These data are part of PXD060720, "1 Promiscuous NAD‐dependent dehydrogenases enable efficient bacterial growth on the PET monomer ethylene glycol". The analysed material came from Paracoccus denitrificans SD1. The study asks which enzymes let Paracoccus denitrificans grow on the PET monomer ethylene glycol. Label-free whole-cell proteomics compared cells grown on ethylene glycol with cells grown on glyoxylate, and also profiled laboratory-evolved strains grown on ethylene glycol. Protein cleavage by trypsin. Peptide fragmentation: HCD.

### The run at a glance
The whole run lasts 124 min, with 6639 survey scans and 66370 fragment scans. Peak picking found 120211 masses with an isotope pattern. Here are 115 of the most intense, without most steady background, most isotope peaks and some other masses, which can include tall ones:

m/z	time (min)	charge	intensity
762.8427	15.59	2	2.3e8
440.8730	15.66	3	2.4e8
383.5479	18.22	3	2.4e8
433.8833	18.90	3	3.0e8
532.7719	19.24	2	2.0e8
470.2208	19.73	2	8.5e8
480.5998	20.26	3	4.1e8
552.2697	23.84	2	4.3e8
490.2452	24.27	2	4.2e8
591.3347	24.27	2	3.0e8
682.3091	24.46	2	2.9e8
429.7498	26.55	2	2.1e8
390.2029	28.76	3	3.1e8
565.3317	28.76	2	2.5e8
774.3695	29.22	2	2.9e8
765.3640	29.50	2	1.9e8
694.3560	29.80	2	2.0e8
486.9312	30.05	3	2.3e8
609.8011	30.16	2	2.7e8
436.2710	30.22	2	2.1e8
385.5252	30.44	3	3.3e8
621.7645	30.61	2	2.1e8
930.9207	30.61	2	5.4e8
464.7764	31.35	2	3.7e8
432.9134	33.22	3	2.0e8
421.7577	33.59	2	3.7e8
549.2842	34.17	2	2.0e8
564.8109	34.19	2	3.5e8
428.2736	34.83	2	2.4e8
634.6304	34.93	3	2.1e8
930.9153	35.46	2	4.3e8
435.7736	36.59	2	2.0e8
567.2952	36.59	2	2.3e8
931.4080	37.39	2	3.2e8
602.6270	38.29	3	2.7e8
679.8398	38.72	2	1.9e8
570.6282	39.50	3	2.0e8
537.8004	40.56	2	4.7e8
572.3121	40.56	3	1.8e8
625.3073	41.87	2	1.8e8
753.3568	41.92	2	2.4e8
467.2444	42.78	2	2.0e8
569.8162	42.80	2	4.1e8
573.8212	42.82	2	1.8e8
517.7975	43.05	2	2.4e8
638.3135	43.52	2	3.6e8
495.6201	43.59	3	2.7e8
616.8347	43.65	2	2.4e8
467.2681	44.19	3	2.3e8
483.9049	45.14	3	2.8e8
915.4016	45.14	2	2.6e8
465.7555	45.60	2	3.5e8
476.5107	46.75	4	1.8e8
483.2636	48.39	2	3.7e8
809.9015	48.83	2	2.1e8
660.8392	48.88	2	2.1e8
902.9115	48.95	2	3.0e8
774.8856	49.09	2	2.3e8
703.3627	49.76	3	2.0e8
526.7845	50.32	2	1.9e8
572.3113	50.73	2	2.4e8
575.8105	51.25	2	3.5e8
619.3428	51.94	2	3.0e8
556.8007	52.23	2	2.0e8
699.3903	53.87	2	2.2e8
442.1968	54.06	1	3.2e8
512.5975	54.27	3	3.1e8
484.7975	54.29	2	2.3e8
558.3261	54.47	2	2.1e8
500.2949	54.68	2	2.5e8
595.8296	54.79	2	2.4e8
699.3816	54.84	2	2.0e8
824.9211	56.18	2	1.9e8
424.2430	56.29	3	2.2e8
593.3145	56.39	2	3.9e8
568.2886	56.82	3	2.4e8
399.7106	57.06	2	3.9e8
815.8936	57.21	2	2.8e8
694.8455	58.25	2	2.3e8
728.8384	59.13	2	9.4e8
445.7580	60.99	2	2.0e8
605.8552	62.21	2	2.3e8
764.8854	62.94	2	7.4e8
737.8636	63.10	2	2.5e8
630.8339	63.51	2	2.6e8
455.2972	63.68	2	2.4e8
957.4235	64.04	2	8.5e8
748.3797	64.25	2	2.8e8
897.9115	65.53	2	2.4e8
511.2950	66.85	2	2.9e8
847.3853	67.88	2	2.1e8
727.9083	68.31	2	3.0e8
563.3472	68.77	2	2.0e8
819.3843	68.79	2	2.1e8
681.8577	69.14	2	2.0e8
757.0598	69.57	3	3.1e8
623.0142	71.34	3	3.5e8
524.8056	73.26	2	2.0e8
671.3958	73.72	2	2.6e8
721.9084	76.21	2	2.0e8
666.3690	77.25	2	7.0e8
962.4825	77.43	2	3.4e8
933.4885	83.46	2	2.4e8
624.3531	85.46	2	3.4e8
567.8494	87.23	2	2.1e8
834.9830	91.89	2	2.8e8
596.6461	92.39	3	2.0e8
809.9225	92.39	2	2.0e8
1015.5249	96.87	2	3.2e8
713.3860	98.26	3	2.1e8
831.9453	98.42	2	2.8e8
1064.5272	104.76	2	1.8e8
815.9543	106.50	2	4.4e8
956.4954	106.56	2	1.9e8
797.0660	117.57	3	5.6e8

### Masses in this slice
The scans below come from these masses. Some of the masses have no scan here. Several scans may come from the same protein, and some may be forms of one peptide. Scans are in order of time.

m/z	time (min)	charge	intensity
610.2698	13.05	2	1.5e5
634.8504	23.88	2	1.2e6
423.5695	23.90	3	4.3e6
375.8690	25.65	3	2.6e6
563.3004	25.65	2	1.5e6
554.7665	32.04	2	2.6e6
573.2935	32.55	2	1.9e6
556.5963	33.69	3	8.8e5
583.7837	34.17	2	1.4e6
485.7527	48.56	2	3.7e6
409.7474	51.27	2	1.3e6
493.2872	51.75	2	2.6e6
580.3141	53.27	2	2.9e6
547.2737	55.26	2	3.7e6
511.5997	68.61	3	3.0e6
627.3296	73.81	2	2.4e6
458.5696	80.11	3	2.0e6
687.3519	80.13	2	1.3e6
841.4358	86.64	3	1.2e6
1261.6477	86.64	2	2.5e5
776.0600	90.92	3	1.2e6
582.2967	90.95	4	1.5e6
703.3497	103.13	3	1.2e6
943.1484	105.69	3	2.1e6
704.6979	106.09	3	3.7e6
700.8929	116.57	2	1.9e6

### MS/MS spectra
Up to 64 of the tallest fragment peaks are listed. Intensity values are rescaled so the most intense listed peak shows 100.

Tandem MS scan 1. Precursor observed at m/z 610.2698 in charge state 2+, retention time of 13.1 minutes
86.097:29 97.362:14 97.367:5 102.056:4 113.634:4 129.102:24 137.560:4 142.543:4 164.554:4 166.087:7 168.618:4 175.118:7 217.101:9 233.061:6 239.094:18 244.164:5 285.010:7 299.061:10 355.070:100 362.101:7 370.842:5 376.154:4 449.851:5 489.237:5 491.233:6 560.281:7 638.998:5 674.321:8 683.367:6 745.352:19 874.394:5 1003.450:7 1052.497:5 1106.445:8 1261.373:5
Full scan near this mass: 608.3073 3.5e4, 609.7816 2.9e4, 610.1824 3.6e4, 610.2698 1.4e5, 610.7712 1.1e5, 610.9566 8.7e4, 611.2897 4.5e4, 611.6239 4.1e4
First choice: ICEEANAAQDR, probable, 90%
Fragment annotation: immonium L/I (86.097); immonium E (102.056); y1 (175.118); b2 (217.101); int CEE (362.101); y4 (489.237); y5 (560.281); y6 (674.321); y7 (745.352); y8 (874.394); y9 (1003.450); y10 (1106.445)

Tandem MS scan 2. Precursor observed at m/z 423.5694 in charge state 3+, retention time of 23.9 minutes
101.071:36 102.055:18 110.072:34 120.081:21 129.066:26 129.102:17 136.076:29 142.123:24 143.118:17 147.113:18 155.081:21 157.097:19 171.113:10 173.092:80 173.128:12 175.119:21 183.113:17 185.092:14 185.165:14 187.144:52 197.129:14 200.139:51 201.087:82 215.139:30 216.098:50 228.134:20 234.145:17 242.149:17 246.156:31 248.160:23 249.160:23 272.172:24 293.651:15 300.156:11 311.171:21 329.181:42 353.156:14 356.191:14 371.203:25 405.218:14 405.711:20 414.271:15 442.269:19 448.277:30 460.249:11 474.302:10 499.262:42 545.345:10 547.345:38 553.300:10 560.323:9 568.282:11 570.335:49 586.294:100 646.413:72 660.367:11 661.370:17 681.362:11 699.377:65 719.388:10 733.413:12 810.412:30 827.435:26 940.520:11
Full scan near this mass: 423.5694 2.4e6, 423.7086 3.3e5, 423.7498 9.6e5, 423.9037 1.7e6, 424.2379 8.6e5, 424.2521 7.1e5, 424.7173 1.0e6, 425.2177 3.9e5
First choice: LTNLQLSGAHSK, confident, 99%
Fragment annotation: immonium Q (101.071); immonium H (110.072); int GA (129.066); y1-H2O (129.102); y1 (147.113); a2 (187.144); b2-H2O (197.129); int NL-CO (200.139); b2 (215.139); int TN (216.098); int NL (228.134); y2 (234.145); int LQ (242.149); y6²⁺ (293.651); b3-H2O (311.171); b3 (329.181); int SGAH (353.156); int NLQ (356.191); y3 (371.203); y8-H2O²⁺ (405.218); y8-NH3²⁺ (405.711); a4 (414.271); b4 (442.269); y5 (499.262); b5-NH3 (553.300); y6-H2O (568.282); y6 (586.294); y7-H2O (681.362); y7 (699.377); y8-NH3 (810.412); y8 (827.435); y9 (940.520)

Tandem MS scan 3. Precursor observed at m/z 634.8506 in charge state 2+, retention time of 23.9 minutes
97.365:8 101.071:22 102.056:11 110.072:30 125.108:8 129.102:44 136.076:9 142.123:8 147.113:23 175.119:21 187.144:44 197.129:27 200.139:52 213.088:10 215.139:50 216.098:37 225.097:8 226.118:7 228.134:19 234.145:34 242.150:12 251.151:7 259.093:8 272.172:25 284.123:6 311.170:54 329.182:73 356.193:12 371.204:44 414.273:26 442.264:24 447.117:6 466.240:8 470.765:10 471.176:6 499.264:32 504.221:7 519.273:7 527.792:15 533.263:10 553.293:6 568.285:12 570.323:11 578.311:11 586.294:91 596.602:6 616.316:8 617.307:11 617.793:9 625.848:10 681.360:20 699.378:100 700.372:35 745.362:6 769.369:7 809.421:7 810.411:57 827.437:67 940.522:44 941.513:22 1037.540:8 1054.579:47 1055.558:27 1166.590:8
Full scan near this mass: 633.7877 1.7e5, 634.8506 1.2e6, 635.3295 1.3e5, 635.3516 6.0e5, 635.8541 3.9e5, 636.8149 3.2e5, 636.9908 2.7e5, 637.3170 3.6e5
The same neutral mass as scan 2, at another charge and at about the same time. The peaks in common include scan 2's y1, y2, y3, y5, y6, y7, y8 and y9.
First choice: LTNLQLSGAHSK, confident, 99%
Fragment annotation: immonium Q (101.071); immonium H (110.072); y1-H2O (129.102); y1 (147.113); a2 (187.144); b2-H2O (197.129); int NL-CO (200.139); b2 (215.139); int TN (216.098); int HS (225.097); int NL (228.134); y2 (234.145); int LQ (242.150); b3-H2O (311.170); b3 (329.182); int NLQ (356.193); y3 (371.204); a4 (414.273); b4 (442.264); y9²⁺ (470.765); y5 (499.264); y10-NH3²⁺ (519.273); b5-NH3 (553.293); y6-H2O (568.285); b5 (570.323); y11²⁺ (578.311); y6 (586.294); prec-H2O²⁺ (625.848); y7 (699.378); y8-H2O (809.421); y8-NH3 (810.411); y8 (827.437); y9 (940.522); y10-NH3 (1037.540)

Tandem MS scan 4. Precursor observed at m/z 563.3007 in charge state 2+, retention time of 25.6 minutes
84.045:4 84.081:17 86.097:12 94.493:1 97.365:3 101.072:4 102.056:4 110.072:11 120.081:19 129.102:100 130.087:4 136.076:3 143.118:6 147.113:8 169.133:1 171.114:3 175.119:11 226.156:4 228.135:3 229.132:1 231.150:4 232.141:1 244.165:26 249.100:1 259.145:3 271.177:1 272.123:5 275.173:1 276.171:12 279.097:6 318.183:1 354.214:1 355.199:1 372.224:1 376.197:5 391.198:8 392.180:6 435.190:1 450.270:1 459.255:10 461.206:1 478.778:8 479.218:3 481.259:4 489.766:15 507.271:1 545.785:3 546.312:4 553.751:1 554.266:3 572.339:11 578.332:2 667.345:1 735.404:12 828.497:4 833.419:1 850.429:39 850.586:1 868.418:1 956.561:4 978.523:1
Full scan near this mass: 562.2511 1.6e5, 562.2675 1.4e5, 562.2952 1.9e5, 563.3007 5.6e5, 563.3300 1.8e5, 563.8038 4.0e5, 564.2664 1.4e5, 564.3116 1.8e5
First choice: FKDYISQPK, confident, 99%
Fragment annotation: immonium Q-NH3 (84.045); immonium K-NH3 (84.081); immonium L/I (86.097); immonium Q (101.072); immonium F (120.081); y1-H2O (129.102); y1-NH3 (130.087); immonium Y (136.076); y1 (147.113); y2-H2O (226.156); y2 (244.165); b2-NH3 (259.145); b2 (276.171); int DY (279.097); y3-H2O (354.214); y3-NH3 (355.199); y3 (372.224); b3 (391.198); int DYI (392.180); y4 (459.255); y8²⁺ (489.766); b4 (554.266); y5 (572.339); b5 (667.345); y6 (735.404); y7 (850.429); y8 (978.523)

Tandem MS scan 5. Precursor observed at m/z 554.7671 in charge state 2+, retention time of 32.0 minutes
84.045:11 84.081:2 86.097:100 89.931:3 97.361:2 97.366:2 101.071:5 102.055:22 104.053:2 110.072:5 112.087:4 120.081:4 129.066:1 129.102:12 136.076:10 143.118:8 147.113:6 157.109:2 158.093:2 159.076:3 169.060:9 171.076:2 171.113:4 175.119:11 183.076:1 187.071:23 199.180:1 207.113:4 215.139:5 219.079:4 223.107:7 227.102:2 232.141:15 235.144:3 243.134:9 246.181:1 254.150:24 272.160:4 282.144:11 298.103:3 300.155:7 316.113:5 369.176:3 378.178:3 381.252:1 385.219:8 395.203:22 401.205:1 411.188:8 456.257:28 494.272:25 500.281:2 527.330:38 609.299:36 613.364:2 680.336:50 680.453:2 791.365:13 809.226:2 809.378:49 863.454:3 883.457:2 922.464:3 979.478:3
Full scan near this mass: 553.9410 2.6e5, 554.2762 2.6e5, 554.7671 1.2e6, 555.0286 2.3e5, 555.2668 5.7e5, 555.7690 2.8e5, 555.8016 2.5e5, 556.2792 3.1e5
First choice: EGIEADVYGR, confident, 99%
Fragment annotation: immonium E-H2O (84.045); immonium L/I (86.097); a1 (102.055); immonium R-NH3 (112.087); immonium Y (136.076); int GI-CO (143.118); y1-H2O (157.109); y1-NH3 (158.093); a2 (159.076); b2-H2O (169.060); int GI (171.113); y1 (175.119); b2 (187.071); int IE-CO (215.139); y2 (232.141); int IE (243.134); a3 (272.160); b3-H2O (282.144); int EAD-H2O (298.103); b3 (300.155); int EAD (316.113); y3-NH3 (378.178); y3 (395.203); b4-H2O (411.188); y4 (494.272); y5 (609.299); y6 (680.336); y7-H2O (791.365); y7 (809.378); y8 (922.464); y9 (979.478)

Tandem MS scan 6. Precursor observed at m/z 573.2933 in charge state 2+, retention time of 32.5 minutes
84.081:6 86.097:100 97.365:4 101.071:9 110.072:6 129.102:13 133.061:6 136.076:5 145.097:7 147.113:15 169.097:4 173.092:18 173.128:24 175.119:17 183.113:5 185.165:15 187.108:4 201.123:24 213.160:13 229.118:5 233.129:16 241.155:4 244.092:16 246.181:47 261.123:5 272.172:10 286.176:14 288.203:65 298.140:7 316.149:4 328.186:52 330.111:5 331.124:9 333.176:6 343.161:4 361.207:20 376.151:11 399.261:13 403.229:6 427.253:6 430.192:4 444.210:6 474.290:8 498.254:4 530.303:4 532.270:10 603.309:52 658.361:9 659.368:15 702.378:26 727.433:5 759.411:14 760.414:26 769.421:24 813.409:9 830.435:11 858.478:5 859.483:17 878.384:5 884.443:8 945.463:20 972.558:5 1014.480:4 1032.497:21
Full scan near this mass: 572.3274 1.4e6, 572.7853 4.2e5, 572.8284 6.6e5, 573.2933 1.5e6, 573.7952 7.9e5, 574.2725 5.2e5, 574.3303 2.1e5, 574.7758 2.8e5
First choice: LSDQVAEDIR, confident, 99%
Fragment annotation: immonium L/I (86.097); immonium Q (101.071); a2 (173.128); y1 (175.119); b2-H2O (183.113); b2 (201.123); int DI (229.118); int DQ (244.092); y2 (288.203); b3-H2O (298.140); b3 (316.149); int SDQ (331.124); int DQV (343.161); y3 (403.229); int SDQV (430.192); b4 (444.210); y4 (532.270); y5 (603.309); y6 (702.378); y7-NH3 (813.409); y7 (830.435); y8 (945.463); y9-H2O (1014.480); y9 (1032.497)
Probably co-isolated: TAIVTGAAGGIGR, 2+, precursor 572.33. Ions: b2 (173.092); b3 (286.176); y6 (530.303); y8 (658.361); y9 (759.411); y10 (858.478)

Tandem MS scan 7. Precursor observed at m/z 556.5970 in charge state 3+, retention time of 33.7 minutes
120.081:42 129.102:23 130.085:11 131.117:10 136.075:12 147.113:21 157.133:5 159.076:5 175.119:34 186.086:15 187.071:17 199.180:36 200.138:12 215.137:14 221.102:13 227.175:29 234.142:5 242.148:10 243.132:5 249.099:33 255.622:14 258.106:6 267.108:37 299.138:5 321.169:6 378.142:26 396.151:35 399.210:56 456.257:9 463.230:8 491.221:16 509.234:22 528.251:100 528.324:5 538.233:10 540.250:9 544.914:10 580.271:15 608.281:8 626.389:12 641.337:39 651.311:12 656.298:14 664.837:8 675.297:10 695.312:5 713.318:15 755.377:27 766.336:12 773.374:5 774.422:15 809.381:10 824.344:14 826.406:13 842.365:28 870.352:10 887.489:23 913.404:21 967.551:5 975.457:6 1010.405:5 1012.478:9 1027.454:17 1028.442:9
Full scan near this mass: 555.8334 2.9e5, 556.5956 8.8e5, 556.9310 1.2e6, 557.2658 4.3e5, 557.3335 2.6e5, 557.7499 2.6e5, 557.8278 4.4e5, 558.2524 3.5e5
First choice: EHEIFGEANIESHR, confident, 99%
Fragment annotation: immonium F (120.081); int GE-CO (159.076); y1 (175.119); int AN (186.086); int GE (187.071); int EI-CO (215.137); int EI (243.132); b2-H2O (249.099); y4-H2O²⁺ (255.622); int GEA (258.106); b2 (267.108); y5²⁺ (321.169); b3-H2O (378.142); b3 (396.151); y3 (399.210); b4-H2O (491.221); b4 (509.234); y4 (528.251); y10²⁺ (580.271); y5 (641.337); b5 (656.298); b6-H2O (695.312); b6 (713.318); y6 (755.377); y7-NH3 (809.381); b7-H2O (824.344); y7 (826.406); b7 (842.365); b8 (913.404); y9 (1012.478); b9 (1027.454)

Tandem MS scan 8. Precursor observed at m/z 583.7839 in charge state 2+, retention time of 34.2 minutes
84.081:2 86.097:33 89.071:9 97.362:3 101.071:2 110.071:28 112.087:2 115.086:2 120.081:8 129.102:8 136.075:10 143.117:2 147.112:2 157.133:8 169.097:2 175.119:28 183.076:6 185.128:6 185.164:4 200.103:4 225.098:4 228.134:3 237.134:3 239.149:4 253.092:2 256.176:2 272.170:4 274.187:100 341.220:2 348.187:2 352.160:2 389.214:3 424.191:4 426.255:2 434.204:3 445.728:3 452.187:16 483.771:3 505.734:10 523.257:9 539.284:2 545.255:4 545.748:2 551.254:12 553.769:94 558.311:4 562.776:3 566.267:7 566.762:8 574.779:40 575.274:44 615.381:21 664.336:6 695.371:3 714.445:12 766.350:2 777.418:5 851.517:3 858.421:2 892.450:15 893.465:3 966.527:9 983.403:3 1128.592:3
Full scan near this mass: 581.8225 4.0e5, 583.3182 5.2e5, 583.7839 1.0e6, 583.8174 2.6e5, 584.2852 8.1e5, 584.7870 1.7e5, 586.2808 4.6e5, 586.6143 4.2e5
First choice: unassigned

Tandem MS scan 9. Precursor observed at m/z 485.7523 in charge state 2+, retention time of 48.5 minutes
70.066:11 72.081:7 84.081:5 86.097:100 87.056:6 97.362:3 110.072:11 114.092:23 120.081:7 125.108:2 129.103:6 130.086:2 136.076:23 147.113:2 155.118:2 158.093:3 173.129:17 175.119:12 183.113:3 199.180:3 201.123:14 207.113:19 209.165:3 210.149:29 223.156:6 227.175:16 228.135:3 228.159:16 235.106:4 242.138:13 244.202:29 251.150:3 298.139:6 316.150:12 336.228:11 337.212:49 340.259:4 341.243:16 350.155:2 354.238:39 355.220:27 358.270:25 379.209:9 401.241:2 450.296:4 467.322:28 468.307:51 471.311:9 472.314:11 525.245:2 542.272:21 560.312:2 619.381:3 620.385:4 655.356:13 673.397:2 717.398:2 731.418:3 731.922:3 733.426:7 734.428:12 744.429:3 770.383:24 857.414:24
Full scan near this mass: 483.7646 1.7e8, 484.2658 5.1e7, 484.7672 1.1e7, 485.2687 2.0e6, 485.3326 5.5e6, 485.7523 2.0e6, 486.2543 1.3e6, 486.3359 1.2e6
First choice: LSDIYGFR, confident, 99%
Fragment annotation: immonium L/I (86.097); immonium F (120.081); immonium Y (136.076); y1-NH3 (158.093); a2 (173.129); y1 (175.119); b2-H2O (183.113); b2 (201.123); b3-H2O (298.139); b3 (316.150); y3 (379.209); y4-NH3 (525.245); y4 (542.272); y5 (655.356); y6 (770.383); y7 (857.414)

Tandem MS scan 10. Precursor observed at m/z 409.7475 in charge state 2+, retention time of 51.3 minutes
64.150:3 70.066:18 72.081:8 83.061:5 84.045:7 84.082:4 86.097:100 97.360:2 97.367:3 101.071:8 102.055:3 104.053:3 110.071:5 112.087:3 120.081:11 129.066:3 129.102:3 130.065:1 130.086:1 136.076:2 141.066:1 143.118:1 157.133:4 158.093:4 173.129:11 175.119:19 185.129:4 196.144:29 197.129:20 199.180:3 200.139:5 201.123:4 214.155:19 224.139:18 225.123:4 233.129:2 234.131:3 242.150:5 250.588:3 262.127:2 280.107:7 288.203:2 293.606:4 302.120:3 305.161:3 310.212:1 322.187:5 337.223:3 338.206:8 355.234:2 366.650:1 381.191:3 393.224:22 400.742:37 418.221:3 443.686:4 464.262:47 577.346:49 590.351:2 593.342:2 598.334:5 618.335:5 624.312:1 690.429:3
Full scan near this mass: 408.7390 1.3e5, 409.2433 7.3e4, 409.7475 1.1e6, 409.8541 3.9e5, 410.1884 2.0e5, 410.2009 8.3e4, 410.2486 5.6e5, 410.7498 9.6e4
First choice: QLLAAFR, possible, 50%; else QILAAFR, possible, 50%
Mass alone cannot separate the I and L versions.
Fragment annotation for the leading candidate: immonium Q-NH3 (84.045); immonium L/I (86.097); a1 (101.071); immonium R-NH3 (112.087); immonium F (120.081); int LA-CO (157.133); y1-NH3 (158.093); y1 (175.119); int LA (185.129); a2 (214.155); b2-H2O (224.139); b2-NH3 (225.123); b2 (242.150); y2-NH3 (305.161); y2 (322.187); b3-H2O (337.223); b3-NH3 (338.206); b3 (355.234); y3 (393.224); prec-H2O²⁺ (400.742); y4 (464.262); y5 (577.346); y6 (690.429)

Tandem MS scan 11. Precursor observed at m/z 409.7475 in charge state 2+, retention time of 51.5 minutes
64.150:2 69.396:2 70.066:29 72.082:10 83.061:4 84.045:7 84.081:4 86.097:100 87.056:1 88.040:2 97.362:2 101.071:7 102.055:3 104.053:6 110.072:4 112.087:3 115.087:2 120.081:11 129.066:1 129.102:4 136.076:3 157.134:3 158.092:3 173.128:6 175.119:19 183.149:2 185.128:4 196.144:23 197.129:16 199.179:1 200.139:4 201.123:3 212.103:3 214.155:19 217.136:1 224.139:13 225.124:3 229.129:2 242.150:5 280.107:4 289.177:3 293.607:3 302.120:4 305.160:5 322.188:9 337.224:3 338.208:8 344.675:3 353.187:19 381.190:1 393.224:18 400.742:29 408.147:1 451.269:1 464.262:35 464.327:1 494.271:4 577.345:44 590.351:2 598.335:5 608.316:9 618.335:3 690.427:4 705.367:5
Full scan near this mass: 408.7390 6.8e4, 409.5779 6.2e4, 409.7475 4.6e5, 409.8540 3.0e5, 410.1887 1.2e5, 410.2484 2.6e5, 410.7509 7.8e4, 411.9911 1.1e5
First choice: QLLAAFR, possible, 50%; else QILAAFR, possible, 50%
Mass alone cannot separate the I and L versions.
Fragment annotation for the leading candidate: immonium Q-NH3 (84.045); immonium L/I (86.097); a1 (101.071); immonium R-NH3 (112.087); immonium F (120.081); int LA-CO (157.134); y1-NH3 (158.092); y1 (175.119); int LA (185.128); a2 (214.155); b2-H2O (224.139); b2-NH3 (225.124); b2 (242.150); y5²⁺ (289.177); y2-NH3 (305.160); y2 (322.188); b3-H2O (337.224); b3-NH3 (338.208); y3 (393.224); prec-H2O²⁺ (400.742); y4 (464.262); y5 (577.345); y6 (690.427)

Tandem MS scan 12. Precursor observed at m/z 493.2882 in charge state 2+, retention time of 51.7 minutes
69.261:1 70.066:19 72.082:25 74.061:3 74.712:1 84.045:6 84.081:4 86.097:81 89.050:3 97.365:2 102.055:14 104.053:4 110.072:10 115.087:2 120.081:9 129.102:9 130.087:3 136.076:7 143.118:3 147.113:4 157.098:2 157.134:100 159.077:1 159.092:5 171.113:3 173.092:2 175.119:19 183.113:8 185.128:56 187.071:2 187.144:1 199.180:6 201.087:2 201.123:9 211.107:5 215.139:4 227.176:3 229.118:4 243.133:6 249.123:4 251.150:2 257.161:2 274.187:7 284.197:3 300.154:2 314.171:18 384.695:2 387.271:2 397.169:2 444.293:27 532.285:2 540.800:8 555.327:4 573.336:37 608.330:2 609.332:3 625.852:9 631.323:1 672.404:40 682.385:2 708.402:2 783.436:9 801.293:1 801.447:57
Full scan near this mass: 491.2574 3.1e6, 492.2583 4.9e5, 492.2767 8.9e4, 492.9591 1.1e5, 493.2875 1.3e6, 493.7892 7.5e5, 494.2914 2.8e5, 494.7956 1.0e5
First choice: ALEVEGLVR, confident, 99%
Fragment annotation: immonium V (72.082); immonium E-H2O (84.045); immonium L/I (86.097); immonium E (102.055); int GL-CO (143.118); a2 (157.134); int EG-CO (159.077); int GL (171.113); y1 (175.119); b2 (185.128); int EG (187.071); int EV-CO (201.123); int EV-H2O (211.107); int LE-CO (215.139); int EV (229.118); int LE (243.133); y2-NH3 (257.161); y2 (274.187); int EGL (300.154); b3 (314.171); y3 (387.271); y4 (444.293); y5-H2O (555.327); y5 (573.336); y6 (672.404); y7-H2O (783.436); y7 (801.447)

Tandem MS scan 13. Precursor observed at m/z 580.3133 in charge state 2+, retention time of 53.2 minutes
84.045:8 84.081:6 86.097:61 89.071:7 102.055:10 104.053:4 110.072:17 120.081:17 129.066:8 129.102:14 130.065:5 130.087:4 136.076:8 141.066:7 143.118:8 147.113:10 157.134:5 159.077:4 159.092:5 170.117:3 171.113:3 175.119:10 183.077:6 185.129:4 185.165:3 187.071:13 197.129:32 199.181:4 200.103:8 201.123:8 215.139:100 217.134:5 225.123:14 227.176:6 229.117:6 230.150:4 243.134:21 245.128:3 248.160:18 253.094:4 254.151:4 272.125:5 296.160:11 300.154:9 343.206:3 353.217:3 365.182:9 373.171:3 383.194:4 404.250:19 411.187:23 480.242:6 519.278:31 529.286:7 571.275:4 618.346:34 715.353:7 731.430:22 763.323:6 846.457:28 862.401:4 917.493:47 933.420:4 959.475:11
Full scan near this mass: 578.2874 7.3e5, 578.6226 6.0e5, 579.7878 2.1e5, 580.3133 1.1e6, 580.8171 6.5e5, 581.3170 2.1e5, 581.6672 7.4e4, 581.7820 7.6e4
First choice: EIADLVDGVTK, confident, 99%
Fragment annotation: immonium E-H2O (84.045); immonium K-NH3 (84.081); immonium L/I (86.097); a1 (102.055); y1-H2O (129.102); y1-NH3 (130.087); y1 (147.113); int IA-CO (157.134); int AD-CO (159.077); int IA (185.129); int AD (187.071); int VT (201.123); a2 (215.139); b2-H2O (225.123); int DL (229.117); y2-H2O (230.150); b2 (243.134); y2 (248.160); int VDG (272.125); b3-H2O (296.160); int IAD (300.154); int DGVT (373.171); y4 (404.250); b4-H2O (411.187); y5 (519.278); y6 (618.346); y7 (731.430); y8 (846.457); y9 (917.493)

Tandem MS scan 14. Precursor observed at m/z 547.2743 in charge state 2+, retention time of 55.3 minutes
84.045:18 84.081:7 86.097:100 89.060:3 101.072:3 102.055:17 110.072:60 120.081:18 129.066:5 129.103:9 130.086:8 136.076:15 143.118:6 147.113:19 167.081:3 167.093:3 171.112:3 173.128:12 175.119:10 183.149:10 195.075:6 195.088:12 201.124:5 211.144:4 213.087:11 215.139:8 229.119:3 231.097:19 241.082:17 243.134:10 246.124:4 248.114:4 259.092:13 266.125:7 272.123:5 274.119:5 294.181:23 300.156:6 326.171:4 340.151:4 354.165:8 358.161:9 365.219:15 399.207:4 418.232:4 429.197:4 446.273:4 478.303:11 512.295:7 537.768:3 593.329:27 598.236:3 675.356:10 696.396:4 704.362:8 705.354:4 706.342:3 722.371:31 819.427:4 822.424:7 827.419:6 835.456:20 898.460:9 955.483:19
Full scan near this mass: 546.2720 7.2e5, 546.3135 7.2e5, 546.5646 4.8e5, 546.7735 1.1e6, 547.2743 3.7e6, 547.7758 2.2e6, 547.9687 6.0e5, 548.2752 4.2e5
First choice: EELEDLAFK, confident, 99%
Fragment annotation: immonium E-H2O (84.045); immonium K-NH3 (84.081); immonium L/I (86.097); a1 (102.055); immonium F (120.081); y1-H2O (129.103); y1-NH3 (130.086); y1 (147.113); int DL-CO (201.124); int EL-CO (215.139); int DL (229.119); a2 (231.097); b2-H2O (241.082); int EL (243.134); b2 (259.092); y2 (294.181); int DLA (300.156); int LED-H2O (340.151); b3-H2O (354.165); int LED (358.161); y3 (365.219); y7²⁺ (418.232); int EDLA (429.197); y4 (478.303); y5 (593.329); b5-H2O (598.236); y6-H2O (704.362); y6 (722.371); y7 (835.456)

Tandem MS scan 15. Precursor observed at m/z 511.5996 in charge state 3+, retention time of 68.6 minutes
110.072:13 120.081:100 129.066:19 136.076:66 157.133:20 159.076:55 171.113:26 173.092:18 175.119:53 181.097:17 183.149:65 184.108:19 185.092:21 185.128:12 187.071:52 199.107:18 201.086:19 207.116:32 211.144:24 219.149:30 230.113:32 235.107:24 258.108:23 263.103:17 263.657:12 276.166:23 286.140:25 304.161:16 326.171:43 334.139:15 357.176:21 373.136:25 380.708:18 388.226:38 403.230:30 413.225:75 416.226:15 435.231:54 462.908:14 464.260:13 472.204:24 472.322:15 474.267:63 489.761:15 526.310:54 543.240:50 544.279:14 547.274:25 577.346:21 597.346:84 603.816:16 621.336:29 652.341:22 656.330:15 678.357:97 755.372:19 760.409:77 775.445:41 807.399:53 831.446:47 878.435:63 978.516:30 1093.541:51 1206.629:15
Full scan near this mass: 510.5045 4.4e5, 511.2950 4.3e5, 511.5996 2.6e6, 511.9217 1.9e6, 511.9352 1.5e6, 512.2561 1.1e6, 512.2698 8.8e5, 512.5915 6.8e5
First choice: GATPLDFAYAIHTR, confident, 99%
Fragment annotation: immonium H (110.072); immonium F (120.081); b2 (129.066); immonium Y (136.076); int AI-CO (157.133); int TP-CO (171.113); int AT (173.092); y1 (175.119); int TP-H2O (181.097); int PL-CO (183.149); int AI (185.128); int TP (199.107); y3²⁺ (207.116); int PL (211.144); b3 (230.113); int AY (235.107); int DF (263.103); y4²⁺ (263.657); y2 (276.166); int PLD (326.171); int DFA (334.139); y6²⁺ (380.708); y3 (413.225); y7²⁺ (416.226); y11³⁺ (435.231); y8²⁺ (489.761); y4 (526.310); int PLDFA (544.279); y9²⁺ (547.274); y5 (597.346); y10²⁺ (603.816); y11²⁺ (652.341); b8-H2O (755.372); y6 (760.409); y7 (831.446); y8 (978.516); y9 (1093.541); y10 (1206.629)
Probably co-isolated: DAADVAIAEGFAVER, 3+, precursor 511.92. Ions: b2 (187.071); b3 (258.108); y2 (304.161); b4 (373.136); y3 (403.230); b5 (472.204); y4 (474.267); b6 (543.240); y5 (621.336); y6 (678.357); y7 (807.399); y8 (878.435)

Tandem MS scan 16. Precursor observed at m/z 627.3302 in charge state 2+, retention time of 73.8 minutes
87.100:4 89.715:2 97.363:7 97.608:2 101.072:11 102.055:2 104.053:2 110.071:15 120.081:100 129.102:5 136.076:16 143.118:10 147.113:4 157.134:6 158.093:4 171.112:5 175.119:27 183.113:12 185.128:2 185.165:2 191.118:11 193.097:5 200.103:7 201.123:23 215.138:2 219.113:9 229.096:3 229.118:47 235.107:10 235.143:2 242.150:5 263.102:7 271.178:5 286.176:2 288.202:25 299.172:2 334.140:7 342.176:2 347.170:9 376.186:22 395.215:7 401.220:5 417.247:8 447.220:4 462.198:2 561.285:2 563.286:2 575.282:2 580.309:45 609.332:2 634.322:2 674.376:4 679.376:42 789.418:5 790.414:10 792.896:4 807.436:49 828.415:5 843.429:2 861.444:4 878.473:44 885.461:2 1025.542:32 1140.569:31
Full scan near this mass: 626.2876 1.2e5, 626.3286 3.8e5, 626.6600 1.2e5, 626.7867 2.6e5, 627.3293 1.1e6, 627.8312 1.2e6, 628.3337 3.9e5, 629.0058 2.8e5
First choice: IDFAQVYELR, confident, 99%
Fragment annotation: immonium Q (101.072); immonium E (102.055); immonium F (120.081); immonium Y (136.076); y1-NH3 (158.093); y1 (175.119); int FA-CO (191.118); int AQ (200.103); a2 (201.123); int FA (219.113); b2 (229.118); int DF-CO (235.107); int DF (263.102); y2-NH3 (271.178); y2 (288.202); int AQV (299.172); int DFA (334.140); int FAQ (347.170); b3 (376.186); y6-H2O²⁺ (395.215); y3 (417.247); b4 (447.220); int DFAQ (462.198); y4-NH3 (563.286); b5 (575.282); y4 (580.309); y5 (679.376); y6-H2O (789.418); y6-NH3 (790.414); y6 (807.436); y7-NH3 (861.444); y7 (878.473); y8 (1025.542); y9 (1140.569)

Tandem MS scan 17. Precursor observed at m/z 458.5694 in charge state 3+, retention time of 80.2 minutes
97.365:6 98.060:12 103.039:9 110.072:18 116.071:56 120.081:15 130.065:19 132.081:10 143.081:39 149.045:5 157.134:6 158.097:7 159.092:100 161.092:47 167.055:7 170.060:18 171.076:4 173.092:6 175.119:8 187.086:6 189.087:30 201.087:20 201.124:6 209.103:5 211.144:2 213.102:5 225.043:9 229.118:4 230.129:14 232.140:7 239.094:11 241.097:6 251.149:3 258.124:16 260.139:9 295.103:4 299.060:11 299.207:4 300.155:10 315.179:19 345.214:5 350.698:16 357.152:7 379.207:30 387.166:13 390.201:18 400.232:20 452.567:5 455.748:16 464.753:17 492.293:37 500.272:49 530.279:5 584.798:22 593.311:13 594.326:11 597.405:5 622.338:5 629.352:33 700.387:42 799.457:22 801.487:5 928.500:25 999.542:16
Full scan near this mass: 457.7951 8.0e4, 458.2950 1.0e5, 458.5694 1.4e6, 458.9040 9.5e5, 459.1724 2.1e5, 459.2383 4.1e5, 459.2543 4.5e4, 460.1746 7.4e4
First choice: STWAEVAHIFGR, confident, 99%
Fragment annotation: immonium H (110.072); immonium F (120.081); immonium W (159.092); a2 (161.092); b2-H2O (171.076); int AE-CO (173.092); y1 (175.119); b2 (189.087); int AE (201.087); int EV-CO (201.124); int AH (209.103); int EV (229.118); int WA-CO (230.129); y2 (232.140); int HI (251.149); int WA (258.124); int AEV (300.155); y5²⁺ (315.179); y6²⁺ (350.698); b3-H2O (357.152); y3 (379.207); int WAE (387.166); y7²⁺ (400.232); prec-H2O³⁺ (452.567); y8-H2O²⁺ (455.748); y8²⁺ (464.753); y4 (492.293); y9²⁺ (500.272); y10-NH3²⁺ (584.798); y10²⁺ (593.311); y5 (629.352); y6 (700.387); y7 (799.457); y8 (928.500); y9 (999.542)

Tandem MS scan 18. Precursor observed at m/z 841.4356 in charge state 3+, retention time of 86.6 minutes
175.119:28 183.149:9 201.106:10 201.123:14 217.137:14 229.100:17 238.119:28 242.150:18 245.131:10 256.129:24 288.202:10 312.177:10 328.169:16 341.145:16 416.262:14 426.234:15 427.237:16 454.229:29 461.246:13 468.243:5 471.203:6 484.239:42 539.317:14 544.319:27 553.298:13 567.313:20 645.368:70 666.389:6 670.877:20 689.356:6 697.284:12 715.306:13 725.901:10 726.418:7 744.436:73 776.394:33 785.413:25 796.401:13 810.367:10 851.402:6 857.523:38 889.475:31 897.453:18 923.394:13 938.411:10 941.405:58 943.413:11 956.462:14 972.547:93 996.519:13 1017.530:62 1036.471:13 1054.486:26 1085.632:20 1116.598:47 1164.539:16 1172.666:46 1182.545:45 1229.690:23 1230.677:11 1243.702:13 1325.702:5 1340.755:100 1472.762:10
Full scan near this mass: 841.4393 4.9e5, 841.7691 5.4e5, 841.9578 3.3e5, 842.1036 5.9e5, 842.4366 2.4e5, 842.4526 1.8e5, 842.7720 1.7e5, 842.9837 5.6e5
First choice: MLSGPN[Deamidated]GGPEIQPASIDIVTQQLR, probable, 90%
Fragment annotation: y1 (175.119); int LS (201.123); a2 (217.137); int PAS-H2O (238.119); int IQ (242.150); b2 (245.131); int PAS (256.129); y2 (288.202); int GGPE (341.145); y3 (416.262); int PEIQ (468.243); int PASID (484.239); y4 (544.319); y5 (645.368); y12²⁺ (670.877); b8 (715.306); y13-H2O²⁺ (725.901); y6 (744.436); y7 (857.523); b10-H2O (923.394); b10 (941.405); y8 (972.547); b11-H2O (1036.471); b11 (1054.486); y9 (1085.632); b12-H2O (1164.539); y10 (1172.666); b12 (1182.545); y11 (1243.702); y12 (1340.755)

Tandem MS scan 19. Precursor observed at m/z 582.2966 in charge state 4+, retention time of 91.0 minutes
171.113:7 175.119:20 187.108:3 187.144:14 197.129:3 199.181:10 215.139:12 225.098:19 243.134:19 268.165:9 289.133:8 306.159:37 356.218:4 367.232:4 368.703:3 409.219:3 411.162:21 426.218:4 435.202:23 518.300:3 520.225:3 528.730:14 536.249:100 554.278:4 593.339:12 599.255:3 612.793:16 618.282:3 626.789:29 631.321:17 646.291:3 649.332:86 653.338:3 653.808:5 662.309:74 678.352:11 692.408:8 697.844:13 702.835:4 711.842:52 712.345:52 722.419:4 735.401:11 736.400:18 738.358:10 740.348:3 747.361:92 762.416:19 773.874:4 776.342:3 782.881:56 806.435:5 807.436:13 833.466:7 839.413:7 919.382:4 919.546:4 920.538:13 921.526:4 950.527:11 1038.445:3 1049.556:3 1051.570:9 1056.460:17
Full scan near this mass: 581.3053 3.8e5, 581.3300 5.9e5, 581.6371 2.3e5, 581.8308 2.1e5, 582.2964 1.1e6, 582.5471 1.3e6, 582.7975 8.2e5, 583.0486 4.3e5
First choice: HSGEPYFTHPVAVAAILTEMR, confident, 99%
Fragment annotation: int VA (171.113); y1 (175.119); int LT-CO (187.144); int PV (197.129); int LT (215.139); b2 (225.098); int PVA (268.165); y2-NH3 (289.133); y2 (306.159); int PVAV (367.232); b4 (411.162); y3 (435.202); b9²⁺ (528.730); y4 (536.249); b11²⁺ (626.789); b18³⁺ (631.321); y5 (649.332); b12²⁺ (662.309); b13-H2O²⁺ (702.835); b13²⁺ (711.842); b13²⁺ isotope (712.345); b14-H2O²⁺ (738.358); b14²⁺ (747.361); y6 (762.416); b15-H2O²⁺ (773.874); b15²⁺ (782.881); b9-H2O (1038.445); b9 (1056.460)

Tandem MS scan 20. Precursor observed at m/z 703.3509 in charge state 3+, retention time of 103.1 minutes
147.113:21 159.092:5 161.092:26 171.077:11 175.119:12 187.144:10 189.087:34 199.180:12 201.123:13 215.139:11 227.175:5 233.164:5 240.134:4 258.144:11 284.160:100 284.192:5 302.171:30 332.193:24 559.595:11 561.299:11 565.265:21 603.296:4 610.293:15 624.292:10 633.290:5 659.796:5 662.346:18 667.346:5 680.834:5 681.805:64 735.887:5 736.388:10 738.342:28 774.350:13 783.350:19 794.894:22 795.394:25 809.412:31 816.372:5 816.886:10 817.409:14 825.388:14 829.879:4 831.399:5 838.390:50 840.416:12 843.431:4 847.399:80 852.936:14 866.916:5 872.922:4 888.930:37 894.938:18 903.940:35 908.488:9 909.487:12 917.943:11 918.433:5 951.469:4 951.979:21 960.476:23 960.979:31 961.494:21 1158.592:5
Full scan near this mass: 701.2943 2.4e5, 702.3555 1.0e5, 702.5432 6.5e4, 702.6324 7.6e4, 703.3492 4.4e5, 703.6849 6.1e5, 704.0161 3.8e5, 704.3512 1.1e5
First choice: no reliable match

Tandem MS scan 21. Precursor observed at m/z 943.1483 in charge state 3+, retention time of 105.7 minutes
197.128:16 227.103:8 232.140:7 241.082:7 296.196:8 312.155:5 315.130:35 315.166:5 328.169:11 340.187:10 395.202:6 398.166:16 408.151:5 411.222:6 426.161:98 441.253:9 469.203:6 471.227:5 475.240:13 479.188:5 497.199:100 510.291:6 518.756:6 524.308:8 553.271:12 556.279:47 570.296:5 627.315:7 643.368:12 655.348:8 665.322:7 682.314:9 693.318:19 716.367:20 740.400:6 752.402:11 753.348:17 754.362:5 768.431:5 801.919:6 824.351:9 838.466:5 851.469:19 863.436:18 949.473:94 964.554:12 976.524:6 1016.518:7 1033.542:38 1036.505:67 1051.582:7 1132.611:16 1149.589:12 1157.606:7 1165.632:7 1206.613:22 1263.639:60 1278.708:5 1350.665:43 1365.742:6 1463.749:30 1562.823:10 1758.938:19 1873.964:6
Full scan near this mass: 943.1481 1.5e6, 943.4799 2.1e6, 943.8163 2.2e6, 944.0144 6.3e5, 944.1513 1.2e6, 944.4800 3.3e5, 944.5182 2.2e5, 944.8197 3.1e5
First choice: not identified
A peptide near this m/z would explain some peaks: IGLPEIMVGIFPGAGGTTR, 2+, precursor 943.51. Ions: b5 (510.291); y8 (716.367); y9 (863.436); y10 (976.524); y11 (1033.542); y12 (1132.611)

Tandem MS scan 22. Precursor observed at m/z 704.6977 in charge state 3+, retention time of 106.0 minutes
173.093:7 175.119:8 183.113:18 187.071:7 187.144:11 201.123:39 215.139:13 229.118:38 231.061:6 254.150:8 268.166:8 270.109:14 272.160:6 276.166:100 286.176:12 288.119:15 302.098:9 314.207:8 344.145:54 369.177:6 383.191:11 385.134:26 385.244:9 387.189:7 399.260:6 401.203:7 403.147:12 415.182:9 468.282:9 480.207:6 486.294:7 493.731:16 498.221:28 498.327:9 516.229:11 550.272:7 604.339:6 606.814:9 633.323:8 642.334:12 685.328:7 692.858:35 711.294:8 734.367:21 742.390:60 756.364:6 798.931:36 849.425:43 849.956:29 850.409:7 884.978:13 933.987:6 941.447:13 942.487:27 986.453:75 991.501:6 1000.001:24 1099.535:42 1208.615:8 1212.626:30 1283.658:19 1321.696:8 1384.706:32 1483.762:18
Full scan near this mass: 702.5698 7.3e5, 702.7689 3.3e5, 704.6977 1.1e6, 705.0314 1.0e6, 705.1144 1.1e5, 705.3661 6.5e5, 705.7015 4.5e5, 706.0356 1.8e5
First choice: LDDATIVTALLHDTIEDTR, likely, 70%; else LDDATLVTALLHDTIEDTR, unlikely, 30%
Mass alone cannot separate the I and L versions.
Fragment annotation for the leading candidate: int AT (173.093); y1 (175.119); int DA (187.071); int TI-CO (187.144); a2 (201.123); int TI (215.139); b2 (229.118); int DD (231.061); int VTA-H2O (254.150); int ATI-H2O (268.166); int DAT-H2O (270.109); int VTA (272.160); y2 (276.166); int ATI (286.176); int DAT (288.119); int DDA (302.098); int TIV (314.207); b3 (344.145); int ATIV (385.244); a4 (387.189); int TALL (399.260); int DATI (401.203); int DDAT (403.147); b4 (415.182); y8²⁺ (493.731); b5-H2O (498.221); b5 (516.229); y9²⁺ (550.272); y10²⁺ (606.814); y5 (633.323); y11²⁺ (642.334); y12²⁺ (692.858); y6 (734.367); y13²⁺ (742.390); y14²⁺ (798.931); y16²⁺ (884.978); y17²⁺ (942.487); y8 (986.453); y18²⁺ (1000.001); y9 (1099.535); y10 (1212.626); y11 (1283.658); y12 (1384.706); y13 (1483.762)

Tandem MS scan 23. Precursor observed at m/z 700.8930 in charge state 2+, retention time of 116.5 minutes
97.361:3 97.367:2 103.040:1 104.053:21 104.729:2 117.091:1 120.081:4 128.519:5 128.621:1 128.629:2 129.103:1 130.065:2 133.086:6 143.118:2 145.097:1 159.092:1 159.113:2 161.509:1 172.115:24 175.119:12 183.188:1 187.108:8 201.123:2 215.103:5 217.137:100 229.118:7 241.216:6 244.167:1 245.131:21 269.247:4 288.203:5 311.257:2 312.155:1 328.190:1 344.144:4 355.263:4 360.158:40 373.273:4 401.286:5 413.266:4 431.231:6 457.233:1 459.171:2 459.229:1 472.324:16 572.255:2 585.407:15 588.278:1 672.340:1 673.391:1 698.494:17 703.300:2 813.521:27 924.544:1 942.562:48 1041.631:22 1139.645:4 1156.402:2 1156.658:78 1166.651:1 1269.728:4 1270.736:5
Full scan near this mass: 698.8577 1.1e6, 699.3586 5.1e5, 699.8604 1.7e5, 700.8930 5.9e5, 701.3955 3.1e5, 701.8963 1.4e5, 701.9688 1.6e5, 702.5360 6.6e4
First choice: MIDVEDLIALIR, confident, 99%
Fragment annotation: immonium M (104.053); y1 (175.119); int DV-CO (187.108); int ID-CO (201.123); int DV (215.103); a2 (217.137); int ID (229.118); b2 (245.131); y2 (288.203); int DVE (344.144); b3 (360.158); y3 (401.286); a4 (431.231); int IDVE (457.233); int DVED (459.171); b4 (459.229); y4 (472.324); y5 (585.407); y6 (698.494); b6 (703.300); y7 (813.521); y8-H2O (924.544); y8 (942.562); y9 (1041.631); y10 (1156.658)

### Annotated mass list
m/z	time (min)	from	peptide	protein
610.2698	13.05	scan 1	ICEEANAAQDR	Transcriptional regulator, GntR family (A1B9Y5)
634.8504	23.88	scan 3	LTNLQLSGAHSK	GTP pyrophosphokinase rsh (A1B1V7)
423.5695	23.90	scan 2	LTNLQLSGAHSK	GTP pyrophosphokinase rsh (A1B1V7)
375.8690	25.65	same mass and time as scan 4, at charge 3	FKDYISQPK	GTP pyrophosphokinase rsh (A1B1V7)
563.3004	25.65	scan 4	FKDYISQPK	GTP pyrophosphokinase rsh (A1B1V7)
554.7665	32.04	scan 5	EGIEADVYGR	GTP pyrophosphokinase rsh (A1B1V7)
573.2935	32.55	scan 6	LSDQVAEDIR	Transcriptional regulator, GntR family (A1B9Y5)
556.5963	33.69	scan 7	EHEIFGEANIESHR	Transcriptional regulator, GntR family (A1B9Y5)
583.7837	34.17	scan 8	unlabelled	-
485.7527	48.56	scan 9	LSDIYGFR	GTP pyrophosphokinase rsh (A1B1V7)
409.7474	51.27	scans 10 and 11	QLLAAFR (I or L uncertain)	Transcriptional regulator, GntR family (A1B9Y5)
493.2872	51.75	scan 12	ALEVEGLVR	Transcriptional regulator, GntR family (A1B9Y5)
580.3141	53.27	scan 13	EIADLVDGVTK	GTP pyrophosphokinase rsh (A1B1V7)
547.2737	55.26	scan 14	EELEDLAFK	GTP pyrophosphokinase rsh (A1B1V7)
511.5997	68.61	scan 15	GATPLDFAYAIHTR	GTP pyrophosphokinase rsh (A1B1V7)
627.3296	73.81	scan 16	IDFAQVYELR	Transcriptional regulator, GntR family (A1B9Y5)
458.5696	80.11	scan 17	STWAEVAHIFGR	GTP pyrophosphokinase rsh (A1B1V7)
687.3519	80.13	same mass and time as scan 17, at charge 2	STWAEVAHIFGR	GTP pyrophosphokinase rsh (A1B1V7)
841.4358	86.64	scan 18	MLSGPN[Deamidated]GGPEIQPASIDIVTQQLR	Transcriptional regulator, GntR family (A1B9Y5)
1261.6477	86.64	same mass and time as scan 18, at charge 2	MLSGPN[Deamidated]GGPEIQPASIDIVTQQLR	Transcriptional regulator, GntR family (A1B9Y5)
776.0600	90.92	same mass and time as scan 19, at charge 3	HSGEPYFTHPVAVAAILTEMR	GTP pyrophosphokinase rsh (A1B1V7)
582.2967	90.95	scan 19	HSGEPYFTHPVAVAAILTEMR	GTP pyrophosphokinase rsh (A1B1V7)
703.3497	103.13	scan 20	unlabelled	-
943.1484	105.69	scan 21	unlabelled	-
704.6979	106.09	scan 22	LDDATIVTALLHDTIEDTR (I or L uncertain)	GTP pyrophosphokinase rsh (A1B1V7)
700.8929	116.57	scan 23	MIDVEDLIALIR	GTP pyrophosphokinase rsh (A1B1V7)

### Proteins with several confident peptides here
- Scans 1, 6, 7, 10, 11, 12, 16 and 18: 7 peptides of Transcriptional regulator, GntR family (Pden_4265, A1B9Y5). These scans cover residues 18-27, 64-96, 104-113, 142-152 and 199-219 of its 256 residues.
- Scans 2, 3, 4, 5, 9, 13, 14, 15, 17, 19, 22 and 23: 11 peptides of GTP pyrophosphokinase rsh (Pden_1400, A1B1V7). These scans cover residues 1-12, 40-114, 180-188, 227-236, 257-264, 291-299 and 402-415 of its 705 residues.